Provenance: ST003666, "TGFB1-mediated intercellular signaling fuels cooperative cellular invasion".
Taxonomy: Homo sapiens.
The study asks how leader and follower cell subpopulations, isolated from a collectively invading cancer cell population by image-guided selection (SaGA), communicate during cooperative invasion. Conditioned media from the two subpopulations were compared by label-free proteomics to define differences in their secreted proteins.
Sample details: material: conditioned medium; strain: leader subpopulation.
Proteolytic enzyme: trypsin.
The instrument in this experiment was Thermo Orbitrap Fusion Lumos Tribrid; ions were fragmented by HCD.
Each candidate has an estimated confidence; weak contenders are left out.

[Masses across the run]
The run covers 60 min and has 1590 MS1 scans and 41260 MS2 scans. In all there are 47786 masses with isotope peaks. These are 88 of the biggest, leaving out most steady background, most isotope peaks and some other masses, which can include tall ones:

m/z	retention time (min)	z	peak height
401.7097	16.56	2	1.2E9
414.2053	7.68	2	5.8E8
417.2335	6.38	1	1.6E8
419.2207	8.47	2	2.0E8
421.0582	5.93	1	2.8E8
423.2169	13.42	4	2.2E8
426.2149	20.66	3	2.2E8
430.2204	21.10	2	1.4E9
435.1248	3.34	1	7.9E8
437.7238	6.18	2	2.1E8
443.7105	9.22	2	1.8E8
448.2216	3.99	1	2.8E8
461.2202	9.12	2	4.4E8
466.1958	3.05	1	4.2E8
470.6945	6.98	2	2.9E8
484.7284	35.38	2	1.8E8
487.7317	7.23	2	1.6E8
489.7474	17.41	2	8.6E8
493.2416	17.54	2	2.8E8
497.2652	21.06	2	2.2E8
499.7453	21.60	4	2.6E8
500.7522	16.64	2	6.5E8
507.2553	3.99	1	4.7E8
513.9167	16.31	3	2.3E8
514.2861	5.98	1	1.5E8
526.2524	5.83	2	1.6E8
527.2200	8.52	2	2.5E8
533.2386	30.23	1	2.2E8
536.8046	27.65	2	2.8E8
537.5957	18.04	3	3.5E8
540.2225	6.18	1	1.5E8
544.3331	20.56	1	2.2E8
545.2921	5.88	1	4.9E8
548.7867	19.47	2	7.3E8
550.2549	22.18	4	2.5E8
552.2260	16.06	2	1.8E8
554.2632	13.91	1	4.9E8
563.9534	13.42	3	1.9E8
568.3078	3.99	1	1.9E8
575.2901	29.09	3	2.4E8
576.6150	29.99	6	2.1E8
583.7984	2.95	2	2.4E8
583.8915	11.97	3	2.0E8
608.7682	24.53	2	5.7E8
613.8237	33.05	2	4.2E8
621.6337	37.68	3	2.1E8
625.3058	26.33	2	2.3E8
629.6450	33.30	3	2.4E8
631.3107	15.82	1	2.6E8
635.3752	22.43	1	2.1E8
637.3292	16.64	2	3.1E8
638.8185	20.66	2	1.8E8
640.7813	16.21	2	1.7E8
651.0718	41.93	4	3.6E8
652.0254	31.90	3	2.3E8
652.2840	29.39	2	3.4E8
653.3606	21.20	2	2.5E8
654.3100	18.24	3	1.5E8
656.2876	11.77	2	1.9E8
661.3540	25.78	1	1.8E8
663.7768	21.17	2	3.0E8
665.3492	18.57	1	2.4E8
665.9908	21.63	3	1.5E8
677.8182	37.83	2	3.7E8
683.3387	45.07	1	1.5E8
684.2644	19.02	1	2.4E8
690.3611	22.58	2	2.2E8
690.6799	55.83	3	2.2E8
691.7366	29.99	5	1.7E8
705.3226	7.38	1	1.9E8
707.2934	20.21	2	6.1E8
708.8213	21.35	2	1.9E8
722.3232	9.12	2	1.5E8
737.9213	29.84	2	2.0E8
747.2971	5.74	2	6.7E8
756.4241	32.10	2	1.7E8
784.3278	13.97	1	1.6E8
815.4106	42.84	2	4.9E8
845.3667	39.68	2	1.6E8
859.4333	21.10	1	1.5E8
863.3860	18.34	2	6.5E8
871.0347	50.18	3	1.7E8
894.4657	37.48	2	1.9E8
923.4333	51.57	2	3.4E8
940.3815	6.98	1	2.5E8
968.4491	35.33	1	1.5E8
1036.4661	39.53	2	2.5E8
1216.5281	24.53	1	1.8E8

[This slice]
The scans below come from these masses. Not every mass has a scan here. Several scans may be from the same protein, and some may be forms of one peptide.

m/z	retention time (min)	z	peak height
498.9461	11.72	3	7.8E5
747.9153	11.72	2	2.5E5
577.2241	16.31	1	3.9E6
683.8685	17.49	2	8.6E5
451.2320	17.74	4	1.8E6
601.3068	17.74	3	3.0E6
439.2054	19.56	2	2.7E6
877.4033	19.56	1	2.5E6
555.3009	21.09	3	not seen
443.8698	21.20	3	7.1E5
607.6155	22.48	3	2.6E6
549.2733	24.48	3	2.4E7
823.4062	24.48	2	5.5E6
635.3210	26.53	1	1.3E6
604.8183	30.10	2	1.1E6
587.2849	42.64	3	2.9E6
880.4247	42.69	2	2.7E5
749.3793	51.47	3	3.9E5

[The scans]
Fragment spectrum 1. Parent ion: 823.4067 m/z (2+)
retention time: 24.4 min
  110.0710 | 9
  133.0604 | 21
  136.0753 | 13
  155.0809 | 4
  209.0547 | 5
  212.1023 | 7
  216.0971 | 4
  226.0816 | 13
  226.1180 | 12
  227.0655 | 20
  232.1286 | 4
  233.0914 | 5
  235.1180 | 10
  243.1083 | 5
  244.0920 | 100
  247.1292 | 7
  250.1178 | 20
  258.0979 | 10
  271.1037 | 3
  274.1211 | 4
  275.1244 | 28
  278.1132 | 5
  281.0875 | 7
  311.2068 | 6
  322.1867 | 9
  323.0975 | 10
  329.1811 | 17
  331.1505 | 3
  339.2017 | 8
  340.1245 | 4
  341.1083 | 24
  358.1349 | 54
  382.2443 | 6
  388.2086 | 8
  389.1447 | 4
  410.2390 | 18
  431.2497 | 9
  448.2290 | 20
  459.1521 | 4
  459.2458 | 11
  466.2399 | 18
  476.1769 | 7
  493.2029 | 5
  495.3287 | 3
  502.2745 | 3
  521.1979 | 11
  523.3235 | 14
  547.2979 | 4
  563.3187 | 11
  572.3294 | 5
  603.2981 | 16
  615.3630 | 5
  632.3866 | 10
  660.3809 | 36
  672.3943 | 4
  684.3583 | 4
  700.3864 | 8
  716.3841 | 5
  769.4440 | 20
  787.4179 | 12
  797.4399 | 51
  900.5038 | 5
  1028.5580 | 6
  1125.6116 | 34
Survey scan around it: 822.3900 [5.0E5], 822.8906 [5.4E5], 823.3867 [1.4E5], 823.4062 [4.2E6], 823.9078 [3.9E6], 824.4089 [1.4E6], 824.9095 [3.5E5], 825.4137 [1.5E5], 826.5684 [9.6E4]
Peak identities:
* 110.0710 = immonium H
* 136.0753 = immonium Y
* 155.0809 = int(PG)
* 212.1023 = int(PN)
* 216.0971 = a2
* 226.0816 = b2-H2O
* 226.1180 = int(PGA)
* 227.0655 = b2-NH3
* 232.1286 = y2
* 235.1180 = int(HP)
* 243.1083 = int(QN)
* 244.0920 = b2
* 247.1292 = int(HH-CO)
* 250.1178 = int(NY-CO)
* 275.1244 = int(HH)
* 278.1132 = int(NY)
* 322.1867 = int(AIH)
* 329.1811 = y3
* 339.2017 = int(PGAI)
* 340.1245 = b3-H2O
* 341.1083 = b3-NH3
* 358.1349 = b3
* 388.2086 = int(IHH)
* 410.2390 = int(PGAIA)
* 448.2290 = y4-H2O
* 459.2458 = int(AIHH)
* 466.2399 = y4
* 493.2029 = a4
* 521.1979 = b4
* 523.3235 = int(PGAIAI)
* 603.2981 = y5
* 716.3841 = y6
* 787.4179 = y7
* 900.5038 = y8
* 1028.5580 = y10
* 1125.6116 = y11
Leading candidate: DQNYPGAIAIHHPNV - 99%
From: Protease 1 (P15636, Achromobacter lyticus), a common contaminant

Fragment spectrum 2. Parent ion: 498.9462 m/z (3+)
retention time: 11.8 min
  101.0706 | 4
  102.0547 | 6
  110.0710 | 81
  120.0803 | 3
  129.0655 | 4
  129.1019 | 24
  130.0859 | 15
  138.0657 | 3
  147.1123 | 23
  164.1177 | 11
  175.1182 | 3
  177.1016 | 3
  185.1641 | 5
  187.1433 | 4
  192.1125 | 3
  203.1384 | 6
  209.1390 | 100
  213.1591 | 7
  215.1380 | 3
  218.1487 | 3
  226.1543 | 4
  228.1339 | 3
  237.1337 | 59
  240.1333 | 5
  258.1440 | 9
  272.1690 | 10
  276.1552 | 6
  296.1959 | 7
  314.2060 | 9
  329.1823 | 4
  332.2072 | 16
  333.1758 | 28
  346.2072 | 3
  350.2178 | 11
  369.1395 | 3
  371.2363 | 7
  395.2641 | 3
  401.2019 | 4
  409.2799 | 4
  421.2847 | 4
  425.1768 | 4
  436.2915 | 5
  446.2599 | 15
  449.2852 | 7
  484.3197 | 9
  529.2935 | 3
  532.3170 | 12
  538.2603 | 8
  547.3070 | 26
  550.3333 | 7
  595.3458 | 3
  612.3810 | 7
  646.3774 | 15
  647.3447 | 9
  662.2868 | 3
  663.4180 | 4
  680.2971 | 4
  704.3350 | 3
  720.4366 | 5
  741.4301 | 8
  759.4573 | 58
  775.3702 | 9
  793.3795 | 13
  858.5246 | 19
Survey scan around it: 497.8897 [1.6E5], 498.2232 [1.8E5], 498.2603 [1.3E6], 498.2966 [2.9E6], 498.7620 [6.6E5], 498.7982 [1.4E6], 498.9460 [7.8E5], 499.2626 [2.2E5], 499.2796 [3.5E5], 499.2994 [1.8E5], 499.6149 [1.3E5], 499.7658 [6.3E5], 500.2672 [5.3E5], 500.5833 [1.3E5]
Peak identities:
* 101.0706 = immonium Q
* 129.1019 = y1-H2O
* 130.0859 = y1-NH3
* 147.1123 = y1
* 218.1487 = y2
* 226.1543 = b2
* 258.1440 = y5-NH3(2+)
* 329.1823 = y3-NH3
* 332.2072 = b6(2+)
* 346.2072 = y3
* 436.2915 = b4
* 663.4180 = b6
* 759.4573 = b7-H2O
Leading candidate: KPPLLNNADSVQAK - 99%
From: Poly [ADP-ribose] polymerase 1 (PARP1, P09874)
Probable second peptide in the scan: HVLVTLGEK, 2+, precursor 498.30. Ions: b2 237.1337, y2 276.1552, y3 333.1758, b3 350.2178, y4 446.2599, b4 449.2852, y5 547.3070, b5 550.3333, y6 646.3774, b7 720.4366, y8 858.5246

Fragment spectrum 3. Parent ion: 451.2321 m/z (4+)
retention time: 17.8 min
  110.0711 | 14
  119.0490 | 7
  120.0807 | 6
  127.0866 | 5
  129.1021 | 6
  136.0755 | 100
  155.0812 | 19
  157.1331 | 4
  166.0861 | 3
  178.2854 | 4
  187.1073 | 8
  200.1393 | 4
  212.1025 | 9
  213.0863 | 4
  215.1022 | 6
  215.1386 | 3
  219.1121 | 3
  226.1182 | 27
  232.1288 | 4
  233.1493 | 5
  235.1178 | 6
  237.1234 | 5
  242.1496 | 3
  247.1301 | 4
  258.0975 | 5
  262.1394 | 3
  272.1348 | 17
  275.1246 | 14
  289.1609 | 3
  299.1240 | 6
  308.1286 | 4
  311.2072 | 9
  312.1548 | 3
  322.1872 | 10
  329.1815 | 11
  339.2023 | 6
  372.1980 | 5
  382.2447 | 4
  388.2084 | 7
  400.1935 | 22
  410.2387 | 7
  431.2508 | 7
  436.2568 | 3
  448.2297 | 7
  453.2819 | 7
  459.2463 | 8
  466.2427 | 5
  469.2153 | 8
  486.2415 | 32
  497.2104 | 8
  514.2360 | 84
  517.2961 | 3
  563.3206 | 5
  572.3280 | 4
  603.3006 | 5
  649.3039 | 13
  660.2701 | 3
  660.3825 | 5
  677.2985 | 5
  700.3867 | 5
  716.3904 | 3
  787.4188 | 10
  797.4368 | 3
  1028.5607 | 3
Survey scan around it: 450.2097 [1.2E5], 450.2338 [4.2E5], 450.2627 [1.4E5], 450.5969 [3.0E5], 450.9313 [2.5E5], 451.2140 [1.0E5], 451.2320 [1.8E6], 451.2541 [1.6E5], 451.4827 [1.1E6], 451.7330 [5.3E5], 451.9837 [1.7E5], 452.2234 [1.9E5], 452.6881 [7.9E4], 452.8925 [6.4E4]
Relative to scan 1, this peptide measures about 156.10 Da heavier. Shared peaks include scan 1's y2, y3, y4, y5, y7 and y10. Shifted by that mass: scan 1's b2 to 400.1935 (b3 here), b3 to 514.2360 (b4 here), b4 to 677.2985 (b5 here).
Peak identities:
* 110.0711 = immonium H
* 127.0866 = int(PG-CO)
* 136.0755 = immonium Y
* 155.0812 = int(PG)
* 212.1025 = int(PN)
* 215.1022 = y2-NH3
* 226.1182 = int(PGA)
* 232.1288 = y2
* 235.1178 = int(HP)
* 242.1496 = int(GAI)
* 247.1301 = int(HH-CO)
* 272.1348 = b2
* 275.1246 = int(HH)
* 312.1548 = y3-NH3
* 322.1872 = int(AIH)
* 329.1815 = y3
* 339.2023 = int(PGAI)
* 372.1980 = a3
* 388.2084 = int(IHH)
* 400.1935 = b3
* 410.2387 = int(PGAIA)
* 448.2297 = y4-H2O
* 459.2463 = int(AIHH)
* 466.2427 = y4
* 486.2415 = a4
* 497.2104 = b4-NH3
* 514.2360 = b4
* 603.3006 = y5
* 649.3039 = a5
* 660.2701 = b5-NH3
* 677.2985 = b5
* 787.4188 = y7
* 1028.5607 = y10
Leading candidate: RDQNYPGAIAIHHPNV - 99%
From: Protease 1 (P15636, Achromobacter lyticus), a common contaminant

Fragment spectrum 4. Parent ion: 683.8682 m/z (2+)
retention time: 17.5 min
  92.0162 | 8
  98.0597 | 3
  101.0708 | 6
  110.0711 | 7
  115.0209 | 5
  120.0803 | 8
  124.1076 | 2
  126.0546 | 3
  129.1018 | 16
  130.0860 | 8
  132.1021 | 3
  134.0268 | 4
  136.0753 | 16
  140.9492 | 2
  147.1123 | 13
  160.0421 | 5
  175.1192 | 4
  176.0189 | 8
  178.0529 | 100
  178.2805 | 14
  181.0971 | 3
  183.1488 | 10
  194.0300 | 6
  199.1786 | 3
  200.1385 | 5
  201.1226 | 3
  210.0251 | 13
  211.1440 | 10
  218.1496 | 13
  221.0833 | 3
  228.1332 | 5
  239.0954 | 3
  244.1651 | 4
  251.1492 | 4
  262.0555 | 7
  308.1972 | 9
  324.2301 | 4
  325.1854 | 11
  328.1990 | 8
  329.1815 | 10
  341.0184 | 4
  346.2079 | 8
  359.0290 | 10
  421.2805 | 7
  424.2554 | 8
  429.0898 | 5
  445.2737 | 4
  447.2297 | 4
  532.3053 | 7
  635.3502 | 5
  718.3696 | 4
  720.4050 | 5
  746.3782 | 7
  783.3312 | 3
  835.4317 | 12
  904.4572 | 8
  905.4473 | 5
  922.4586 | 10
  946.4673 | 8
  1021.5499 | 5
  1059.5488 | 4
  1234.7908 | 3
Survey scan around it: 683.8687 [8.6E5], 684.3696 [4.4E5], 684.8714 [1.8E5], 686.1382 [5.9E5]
Against scan 2, this peptide measures about 128.09 Da lighter. Shared peaks include scan 2's y1, y2 and y3. Shifted by that mass: scan 2's b4 to 308.1972 (b3 here).
Peak identities:
* 101.0708 = immonium Q
* 129.1018 = y1-H2O
* 130.0860 = y1-NH3
* 147.1123 = y1
* 200.1385 = y2-H2O
* 201.1226 = y2-NH3
* 218.1496 = y2
* 308.1972 = b3
* 324.2301 = int(PLL)
* 328.1990 = y3-H2O
* 329.1815 = y3-NH3
* 346.2079 = y3
* 421.2805 = b4
* 445.2737 = y4
* 532.3053 = y5
* 635.3502 = y12(2+)
* 718.3696 = y7
* 720.4050 = b7
* 835.4317 = b8
* 904.4572 = b9-H2O
* 905.4473 = b9-NH3
* 922.4586 = b9
* 946.4673 = y9
* 1021.5499 = b10
* 1059.5488 = y10
Leading candidate: PPLLNNADSVQAK - 99%
From: Poly [ADP-ribose] polymerase 1 (PARP1, P09874)

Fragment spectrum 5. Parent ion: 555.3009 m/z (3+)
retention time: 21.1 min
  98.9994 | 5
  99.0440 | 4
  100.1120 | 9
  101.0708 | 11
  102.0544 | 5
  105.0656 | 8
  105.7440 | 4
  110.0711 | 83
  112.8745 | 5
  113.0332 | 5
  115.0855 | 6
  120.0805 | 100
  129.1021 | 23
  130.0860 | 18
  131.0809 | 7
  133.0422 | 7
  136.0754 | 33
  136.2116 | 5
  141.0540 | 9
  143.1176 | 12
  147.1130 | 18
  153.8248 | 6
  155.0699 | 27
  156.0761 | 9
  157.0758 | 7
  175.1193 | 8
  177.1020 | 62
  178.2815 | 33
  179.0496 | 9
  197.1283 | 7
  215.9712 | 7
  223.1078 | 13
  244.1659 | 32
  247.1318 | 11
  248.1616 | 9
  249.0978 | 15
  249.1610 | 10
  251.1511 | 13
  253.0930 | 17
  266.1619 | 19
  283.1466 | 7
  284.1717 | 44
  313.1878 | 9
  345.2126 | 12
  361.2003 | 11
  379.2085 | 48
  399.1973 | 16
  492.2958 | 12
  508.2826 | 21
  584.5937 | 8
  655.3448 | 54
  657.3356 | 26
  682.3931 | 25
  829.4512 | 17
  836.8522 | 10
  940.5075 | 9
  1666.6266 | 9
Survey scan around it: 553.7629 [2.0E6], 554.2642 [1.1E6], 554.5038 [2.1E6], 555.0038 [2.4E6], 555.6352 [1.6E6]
Peak identities:
* 101.0708 = immonium Q
* 110.0711 = immonium H
* 120.0805 = immonium F
* 129.1021 = y1-H2O
* 130.0860 = y1-NH3
* 147.1130 = y1
* 266.1619 = y2-H2O
* 284.1717 = y2
* 313.1878 = y5(2+)
* 361.2003 = b3-H2O
* 379.2085 = b3
* 399.1973 = y3
* 492.2958 = b4
* 682.3931 = y6
* 829.4512 = y7
Leading candidate: IQHLQSQFGLLDHK - 99%
From: Angiopoietin-related protein 4 (ANGPTL4, Q9BY76)

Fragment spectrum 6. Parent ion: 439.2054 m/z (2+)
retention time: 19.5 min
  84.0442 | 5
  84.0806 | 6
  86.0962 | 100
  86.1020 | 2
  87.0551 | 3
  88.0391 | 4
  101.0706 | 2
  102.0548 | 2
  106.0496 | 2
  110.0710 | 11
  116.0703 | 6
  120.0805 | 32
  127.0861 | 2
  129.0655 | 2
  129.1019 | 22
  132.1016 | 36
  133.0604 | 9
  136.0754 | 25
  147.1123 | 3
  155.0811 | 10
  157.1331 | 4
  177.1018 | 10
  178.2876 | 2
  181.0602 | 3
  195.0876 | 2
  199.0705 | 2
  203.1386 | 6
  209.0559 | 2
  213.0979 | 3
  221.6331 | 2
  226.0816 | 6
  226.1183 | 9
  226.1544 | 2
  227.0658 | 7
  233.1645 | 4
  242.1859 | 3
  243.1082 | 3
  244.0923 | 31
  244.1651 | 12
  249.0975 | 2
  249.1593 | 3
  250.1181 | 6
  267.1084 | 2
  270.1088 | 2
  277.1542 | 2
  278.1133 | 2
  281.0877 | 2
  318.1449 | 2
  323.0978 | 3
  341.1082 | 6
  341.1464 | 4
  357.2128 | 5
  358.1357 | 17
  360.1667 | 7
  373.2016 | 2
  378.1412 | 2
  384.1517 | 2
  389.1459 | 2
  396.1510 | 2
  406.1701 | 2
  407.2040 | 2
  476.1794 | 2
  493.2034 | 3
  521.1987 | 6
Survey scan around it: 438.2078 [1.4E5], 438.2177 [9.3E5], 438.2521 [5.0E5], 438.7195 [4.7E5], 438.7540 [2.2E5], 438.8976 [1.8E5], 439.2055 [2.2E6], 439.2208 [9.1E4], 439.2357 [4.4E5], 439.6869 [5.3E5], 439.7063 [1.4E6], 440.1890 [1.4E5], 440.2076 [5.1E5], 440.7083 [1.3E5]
Relative to scan 1, this peptide measures about 768.40 Da lighter. Recurring here: scan 1's b2, b3 and b4. Shifted by that mass: scan 1's y8 to 132.1016 (y1 here), y11 to 357.2128 (y4 here).
Peak identities:
* 84.0442 = immonium Q-NH3
* 86.0962 = immonium L/I
* 87.0551 = immonium N
* 88.0391 = a1
* 101.0706 = immonium Q
* 127.0861 = int(PG-CO)
* 129.0655 = int(GA)
* 132.1016 = y1
* 136.0754 = immonium Y
* 155.0811 = int(PG)
* 203.1386 = y2
* 226.0816 = b2-H2O
* 226.1183 = int(PGA)
* 227.0658 = b2-NH3
* 243.1082 = int(QN)
* 244.0923 = b2
* 250.1181 = int(NY-CO)
* 278.1133 = int(NY)
* 318.1449 = int(YPG)
* 341.1082 = b3-NH3
* 357.2128 = y4
* 358.1357 = b3
* 406.1701 = int(QNY)
* 493.2034 = a4
* 521.1987 = b4
Leading candidate: DQNYPGAI - 95%
From: Protease 1 (P15636, Achromobacter lyticus), a common contaminant

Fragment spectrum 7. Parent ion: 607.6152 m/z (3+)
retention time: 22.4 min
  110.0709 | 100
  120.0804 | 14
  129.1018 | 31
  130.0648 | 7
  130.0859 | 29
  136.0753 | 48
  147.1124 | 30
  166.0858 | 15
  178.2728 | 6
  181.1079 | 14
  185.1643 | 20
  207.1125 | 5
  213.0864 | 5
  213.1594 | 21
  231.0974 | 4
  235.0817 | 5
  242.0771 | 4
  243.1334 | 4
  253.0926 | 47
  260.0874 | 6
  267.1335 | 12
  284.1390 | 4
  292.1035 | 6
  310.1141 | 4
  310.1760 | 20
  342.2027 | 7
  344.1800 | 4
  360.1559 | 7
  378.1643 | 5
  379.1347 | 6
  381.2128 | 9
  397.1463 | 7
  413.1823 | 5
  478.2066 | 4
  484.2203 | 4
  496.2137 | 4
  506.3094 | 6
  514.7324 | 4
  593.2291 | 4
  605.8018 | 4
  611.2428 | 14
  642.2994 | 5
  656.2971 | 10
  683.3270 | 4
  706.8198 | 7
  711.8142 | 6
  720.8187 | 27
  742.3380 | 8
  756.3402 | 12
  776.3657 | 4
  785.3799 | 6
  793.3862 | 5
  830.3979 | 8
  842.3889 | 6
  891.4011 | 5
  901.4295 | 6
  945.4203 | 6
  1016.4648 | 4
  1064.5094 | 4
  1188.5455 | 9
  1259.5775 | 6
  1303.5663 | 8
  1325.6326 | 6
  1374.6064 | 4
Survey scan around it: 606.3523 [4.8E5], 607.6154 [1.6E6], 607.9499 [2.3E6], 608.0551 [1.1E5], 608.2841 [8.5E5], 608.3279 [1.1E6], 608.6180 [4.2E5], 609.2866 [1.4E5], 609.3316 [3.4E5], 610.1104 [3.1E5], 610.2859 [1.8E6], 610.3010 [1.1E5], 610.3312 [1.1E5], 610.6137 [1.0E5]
Peak identities:
* 110.0709 = immonium H
* 120.0804 = immonium F
* 129.1018 = y1-H2O
* 130.0859 = y1-NH3
* 136.0753 = immonium Y
* 147.1124 = y1
* 235.0817 = b2-H2O
* 242.0771 = int(DGS-H2O)
* 253.0926 = b2
* 260.0874 = int(DGS)
* 284.1390 = int(PW)
* 292.1035 = b3-H2O
* 310.1141 = b3
* 310.1760 = y2
* 379.1347 = b4-H2O
* 381.2128 = y3
* 397.1463 = b4
* 413.1823 = int(PWE)
* 478.2066 = b5-H2O
* 484.2203 = int(PWEA)
* 496.2137 = b5
* 514.7324 = b9(2+)
* 593.2291 = b6-H2O
* 605.8018 = y9(2+)
* 611.2428 = b6
* 656.2971 = b11(2+)
* 711.8142 = b12-H2O(2+)
* 720.8187 = b12(2+)
* 756.3402 = b13(2+)
* 776.3657 = y6-NH3
* 793.3862 = y6
* 842.3889 = y14(2+)
* 1325.6326 = y10
Leading candidate: HDGSVDFNRPWEAYK - 99%
From: Angiopoietin-related protein 4 (ANGPTL4, Q9BY76)

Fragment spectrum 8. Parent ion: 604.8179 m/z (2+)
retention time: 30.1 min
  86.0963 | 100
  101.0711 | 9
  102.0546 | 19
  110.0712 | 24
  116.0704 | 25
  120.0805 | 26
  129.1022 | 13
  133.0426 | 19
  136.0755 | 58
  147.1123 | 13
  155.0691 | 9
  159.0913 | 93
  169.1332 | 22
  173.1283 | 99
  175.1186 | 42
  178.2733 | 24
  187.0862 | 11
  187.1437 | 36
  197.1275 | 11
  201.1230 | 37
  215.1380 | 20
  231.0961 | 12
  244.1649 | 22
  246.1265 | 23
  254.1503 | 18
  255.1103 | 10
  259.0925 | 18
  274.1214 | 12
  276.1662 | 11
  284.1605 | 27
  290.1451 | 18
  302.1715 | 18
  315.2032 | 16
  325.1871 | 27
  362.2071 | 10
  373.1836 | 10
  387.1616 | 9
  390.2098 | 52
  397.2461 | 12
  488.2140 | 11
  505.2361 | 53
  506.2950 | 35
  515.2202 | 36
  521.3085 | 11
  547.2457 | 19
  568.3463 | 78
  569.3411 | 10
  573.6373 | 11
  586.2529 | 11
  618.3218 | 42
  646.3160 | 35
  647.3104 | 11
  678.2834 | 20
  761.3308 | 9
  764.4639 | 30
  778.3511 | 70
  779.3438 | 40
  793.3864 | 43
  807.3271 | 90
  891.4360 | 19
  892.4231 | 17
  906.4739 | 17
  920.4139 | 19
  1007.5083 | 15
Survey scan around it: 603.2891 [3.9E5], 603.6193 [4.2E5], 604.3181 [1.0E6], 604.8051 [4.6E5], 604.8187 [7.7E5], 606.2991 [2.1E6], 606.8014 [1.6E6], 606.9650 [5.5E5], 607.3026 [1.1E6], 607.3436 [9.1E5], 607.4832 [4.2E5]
Peak identities:
* 102.0546 = a1
* 129.1022 = y1-H2O
* 147.1123 = y1
* 159.0913 = immonium W
* 231.0961 = a2
* 244.1649 = y2
* 259.0925 = b2
* 276.1662 = y6-NH3(2+)
* 315.2032 = y3
* 397.2461 = y4-NH3
* 568.3463 = y6
* 764.4639 = y8
Leading candidate: EEWPVPGVAPK - 90%
From: Phostensin (PPP1R18, Q6NYC8)
Probable second peptide in the scan: SITLFVQEDR, 2+, precursor 604.32. Ions: y1 175.1186, b2 201.1230, y2 290.1451, b3 302.1715, y4 547.2457, y5 646.3160, y6 793.3864, y8 1007.5083

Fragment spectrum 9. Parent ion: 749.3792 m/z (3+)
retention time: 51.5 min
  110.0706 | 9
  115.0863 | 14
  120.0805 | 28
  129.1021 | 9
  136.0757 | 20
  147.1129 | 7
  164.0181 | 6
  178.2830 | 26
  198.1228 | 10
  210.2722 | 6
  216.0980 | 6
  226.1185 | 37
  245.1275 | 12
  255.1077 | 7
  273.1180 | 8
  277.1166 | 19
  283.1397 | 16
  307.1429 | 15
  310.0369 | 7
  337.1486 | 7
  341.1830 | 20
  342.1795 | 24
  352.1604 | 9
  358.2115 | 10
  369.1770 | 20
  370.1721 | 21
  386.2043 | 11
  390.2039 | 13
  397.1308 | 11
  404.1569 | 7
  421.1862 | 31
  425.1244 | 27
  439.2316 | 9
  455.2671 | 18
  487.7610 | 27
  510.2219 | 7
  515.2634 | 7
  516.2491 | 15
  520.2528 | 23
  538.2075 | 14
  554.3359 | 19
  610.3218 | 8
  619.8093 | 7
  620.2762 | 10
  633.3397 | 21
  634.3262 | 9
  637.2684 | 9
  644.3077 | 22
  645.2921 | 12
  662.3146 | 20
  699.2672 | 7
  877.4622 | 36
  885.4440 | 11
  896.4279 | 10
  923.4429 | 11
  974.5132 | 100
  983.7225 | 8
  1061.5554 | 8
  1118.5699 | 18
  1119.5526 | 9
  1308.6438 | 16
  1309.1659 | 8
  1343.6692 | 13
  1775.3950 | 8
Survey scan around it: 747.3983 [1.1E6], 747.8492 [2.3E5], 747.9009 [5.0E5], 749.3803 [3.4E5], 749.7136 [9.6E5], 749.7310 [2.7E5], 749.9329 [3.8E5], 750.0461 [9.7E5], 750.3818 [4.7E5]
Peak identities:
* 120.0805 = immonium F
* 129.1021 = y1-H2O
* 147.1129 = y1
* 198.1228 = int(QP-CO)
* 216.0980 = b2
* 226.1185 = int(QP)
* 245.1275 = a3
* 255.1077 = b3-H2O
* 273.1180 = b3
* 277.1166 = int(FE)
* 283.1397 = int(PQG)
* 307.1429 = y2
* 342.1795 = int(PPF)
* 358.2115 = a4
* 369.1770 = b4-NH3
* 370.1721 = int(PQGS)
* 386.2043 = b4
* 390.2039 = int(LFE)
* 404.1569 = y3-NH3
* 421.1862 = y3
* 439.2316 = y7(2+)
* 455.2671 = int(PPFL)
* 487.7610 = y8(2+)
* 515.2634 = b5-H2O
* 516.2491 = b5-NH3
* 520.2528 = y4
* 554.3359 = int(PPFLV)
* 633.3397 = y5
* 644.3077 = b6-H2O
* 645.2921 = b6-NH3
* 662.3146 = b6
* 877.4622 = y7
* 885.4440 = b8-H2O
* 974.5132 = y8
* 1061.5554 = y9
* 1118.5699 = y10
* 1343.6692 = y12
Leading candidate: QSGLFEIQPQGSPPFLVNC[Carbamidomethyl]K - 99%
From: Angiopoietin-related protein 4 (ANGPTL4, Q9BY76)

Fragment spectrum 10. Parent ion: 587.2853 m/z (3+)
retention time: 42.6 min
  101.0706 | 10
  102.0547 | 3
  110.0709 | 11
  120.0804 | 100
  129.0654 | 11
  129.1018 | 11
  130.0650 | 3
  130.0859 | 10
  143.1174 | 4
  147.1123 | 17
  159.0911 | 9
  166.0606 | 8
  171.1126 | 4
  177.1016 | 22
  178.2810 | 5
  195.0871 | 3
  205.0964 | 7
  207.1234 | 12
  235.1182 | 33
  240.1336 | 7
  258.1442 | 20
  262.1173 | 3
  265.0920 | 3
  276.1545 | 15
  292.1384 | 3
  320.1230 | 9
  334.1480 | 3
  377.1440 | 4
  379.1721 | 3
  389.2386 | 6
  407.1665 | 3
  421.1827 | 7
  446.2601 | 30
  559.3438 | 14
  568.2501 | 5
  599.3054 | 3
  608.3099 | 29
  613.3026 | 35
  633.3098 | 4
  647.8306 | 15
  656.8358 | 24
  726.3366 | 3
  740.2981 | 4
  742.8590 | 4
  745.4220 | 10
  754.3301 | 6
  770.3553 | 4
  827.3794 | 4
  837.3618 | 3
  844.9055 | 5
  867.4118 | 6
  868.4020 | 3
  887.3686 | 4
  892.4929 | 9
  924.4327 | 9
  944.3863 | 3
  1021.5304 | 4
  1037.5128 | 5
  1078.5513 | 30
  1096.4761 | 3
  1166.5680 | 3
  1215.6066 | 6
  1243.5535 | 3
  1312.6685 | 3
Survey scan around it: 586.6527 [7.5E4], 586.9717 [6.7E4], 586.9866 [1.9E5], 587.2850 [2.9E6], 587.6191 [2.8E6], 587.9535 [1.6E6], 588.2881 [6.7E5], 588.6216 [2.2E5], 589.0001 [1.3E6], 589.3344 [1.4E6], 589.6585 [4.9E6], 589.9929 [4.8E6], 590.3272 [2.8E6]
Peak identities:
* 101.0706 = a2
* 102.0547 = immonium E
* 110.0709 = immonium H
* 120.0804 = immonium F
* 129.0654 = b2
* 129.1018 = y1-H2O
* 130.0859 = y1-NH3
* 143.1174 = int(LG-CO)
* 147.1123 = y1
* 159.0911 = immonium W
* 171.1126 = int(LG)
* 177.1016 = int(GF-CO)
* 195.0871 = int(HG)
* 205.0964 = int(GF)
* 207.1234 = int(PH-CO)
* 235.1182 = int(PH)
* 258.1442 = y2-H2O
* 262.1173 = int(GFG)
* 276.1545 = y2
* 292.1384 = int(PHG)
* 320.1230 = int(FGD)
* 377.1440 = int(GFGD)
* 389.2386 = y3
* 407.1665 = int(GDPH)
* 421.1827 = int(PHGE)
* 446.2601 = y4
* 559.3438 = y5
* 568.2501 = int(PHGEF)
* 599.3054 = y10-H2O(2+)
* 608.3099 = y10(2+)
* 647.8306 = y11-H2O(2+)
* 656.8358 = y11(2+)
* 745.4220 = y6
* 754.3301 = int(PHGEFW)
* 844.9055 = y15(2+)
* 892.4929 = y7
* 1021.5304 = y8
* 1078.5513 = y9
* 1215.6066 = y10
* 1312.6685 = y11
Leading candidate: AGFGDPHGEFWLGLEK - 99%
From: Angiopoietin-related protein 4 (ANGPTL4, Q9BY76)

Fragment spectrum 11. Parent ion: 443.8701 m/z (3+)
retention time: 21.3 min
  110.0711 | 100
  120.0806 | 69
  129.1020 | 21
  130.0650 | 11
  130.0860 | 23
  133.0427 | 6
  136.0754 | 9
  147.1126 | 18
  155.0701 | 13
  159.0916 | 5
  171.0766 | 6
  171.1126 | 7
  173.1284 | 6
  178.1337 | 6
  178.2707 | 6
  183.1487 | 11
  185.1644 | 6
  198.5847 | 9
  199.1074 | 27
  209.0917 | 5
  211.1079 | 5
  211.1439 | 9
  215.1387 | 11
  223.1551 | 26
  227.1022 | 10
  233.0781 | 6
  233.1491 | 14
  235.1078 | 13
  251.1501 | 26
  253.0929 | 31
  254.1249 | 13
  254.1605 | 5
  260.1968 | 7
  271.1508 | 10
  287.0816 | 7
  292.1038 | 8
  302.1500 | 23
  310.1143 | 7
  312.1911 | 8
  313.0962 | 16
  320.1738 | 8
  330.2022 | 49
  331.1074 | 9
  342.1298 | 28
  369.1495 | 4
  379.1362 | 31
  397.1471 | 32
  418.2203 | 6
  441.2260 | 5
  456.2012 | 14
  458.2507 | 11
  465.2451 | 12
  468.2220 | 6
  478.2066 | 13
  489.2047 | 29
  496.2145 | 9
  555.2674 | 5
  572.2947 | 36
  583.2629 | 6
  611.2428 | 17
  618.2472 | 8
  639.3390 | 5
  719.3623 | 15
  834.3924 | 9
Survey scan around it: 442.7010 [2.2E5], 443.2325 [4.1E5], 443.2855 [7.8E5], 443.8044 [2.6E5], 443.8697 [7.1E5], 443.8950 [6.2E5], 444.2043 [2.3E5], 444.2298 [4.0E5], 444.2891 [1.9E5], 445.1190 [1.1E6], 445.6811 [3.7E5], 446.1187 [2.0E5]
Relative to scan 7, the neutral mass is about 491.24 Da lighter. Recurring here: scan 7's b2, b3, b4, b5 and b6. Moved by the same mass: scan 7's y6 to 302.1500 (y2 here), y10 to 834.3924 (y6 here).
Peak identities:
* 110.0711 = immonium H
* 120.0806 = immonium F
* 159.0916 = immonium W
* 253.0929 = b2
* 254.1605 = int(RP)
* 271.1508 = int(NR)
* 292.1038 = b3-H2O
* 302.1500 = y2
* 310.1143 = b3
* 369.1495 = a4
* 379.1362 = b4-H2O
* 397.1471 = b4
* 418.2203 = int(FNR)
* 441.2260 = y3-NH3
* 458.2507 = y3
* 468.2220 = a5
* 478.2066 = b5-H2O
* 496.2145 = b5
* 555.2674 = y4-NH3
* 572.2947 = y4
* 611.2428 = b6
* 719.3623 = y5
* 834.3924 = y6
Leading candidate: HDGSVDFNRPW - 99%
From: Angiopoietin-related protein 4 (ANGPTL4, Q9BY76)

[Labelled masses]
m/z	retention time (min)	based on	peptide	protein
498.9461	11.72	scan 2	KPPLLNNADSVQAK	PARP1
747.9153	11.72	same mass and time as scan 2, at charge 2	KPPLLNNADSVQAK	PARP1
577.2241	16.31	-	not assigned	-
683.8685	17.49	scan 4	PPLLNNADSVQAK	PARP1
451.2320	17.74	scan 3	RDQNYPGAIAIHHPNV	Protease 1 (P15636) of Achromobacter lyticus, a contaminant
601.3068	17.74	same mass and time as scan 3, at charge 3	RDQNYPGAIAIHHPNV	Protease 1 (P15636) of Achromobacter lyticus, a contaminant
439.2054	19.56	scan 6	DQNYPGAI	Protease 1 (P15636) of Achromobacter lyticus, a contaminant
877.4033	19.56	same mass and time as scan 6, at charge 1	DQNYPGAI	Protease 1 (P15636) of Achromobacter lyticus, a contaminant
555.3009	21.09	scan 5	IQHLQSQFGLLDHK	ANGPTL4
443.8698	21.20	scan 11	HDGSVDFNRPW	ANGPTL4
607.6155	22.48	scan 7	HDGSVDFNRPWEAYK	ANGPTL4
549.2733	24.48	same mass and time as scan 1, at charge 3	DQNYPGAIAIHHPNV	Protease 1 (P15636) of Achromobacter lyticus, a contaminant
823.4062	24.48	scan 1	DQNYPGAIAIHHPNV	Protease 1 (P15636) of Achromobacter lyticus, a contaminant
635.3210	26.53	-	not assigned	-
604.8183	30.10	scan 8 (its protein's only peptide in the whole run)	EEWPVPGVAPK	PPP1R18 (rests on one peptide)
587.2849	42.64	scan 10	AGFGDPHGEFWLGLEK	ANGPTL4
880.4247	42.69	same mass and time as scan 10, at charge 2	AGFGDPHGEFWLGLEK	ANGPTL4
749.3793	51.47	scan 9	QSGLFEIQPQGSPPFLVNC[Carbamidomethyl]K	ANGPTL4

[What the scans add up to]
- Scans 1, 3 and 6: 3 peptides of Protease 1 (P15636, Achromobacter lyticus), a common contaminant. These scans cover residues 342-357 of its 653 residues.
- Scans 2 and 4: 2 peptides of Poly [ADP-ribose] polymerase 1 (PARP1, P09874). These scans cover residues 748-761 of its 1014 residues.
- Scans 5, 7, 9, 10 and 11: 5 peptides of Angiopoietin-related protein 4 (ANGPTL4, Q9BY76). These scans cover residues 137-150, 198-217 and 231-261 of its 406 residues.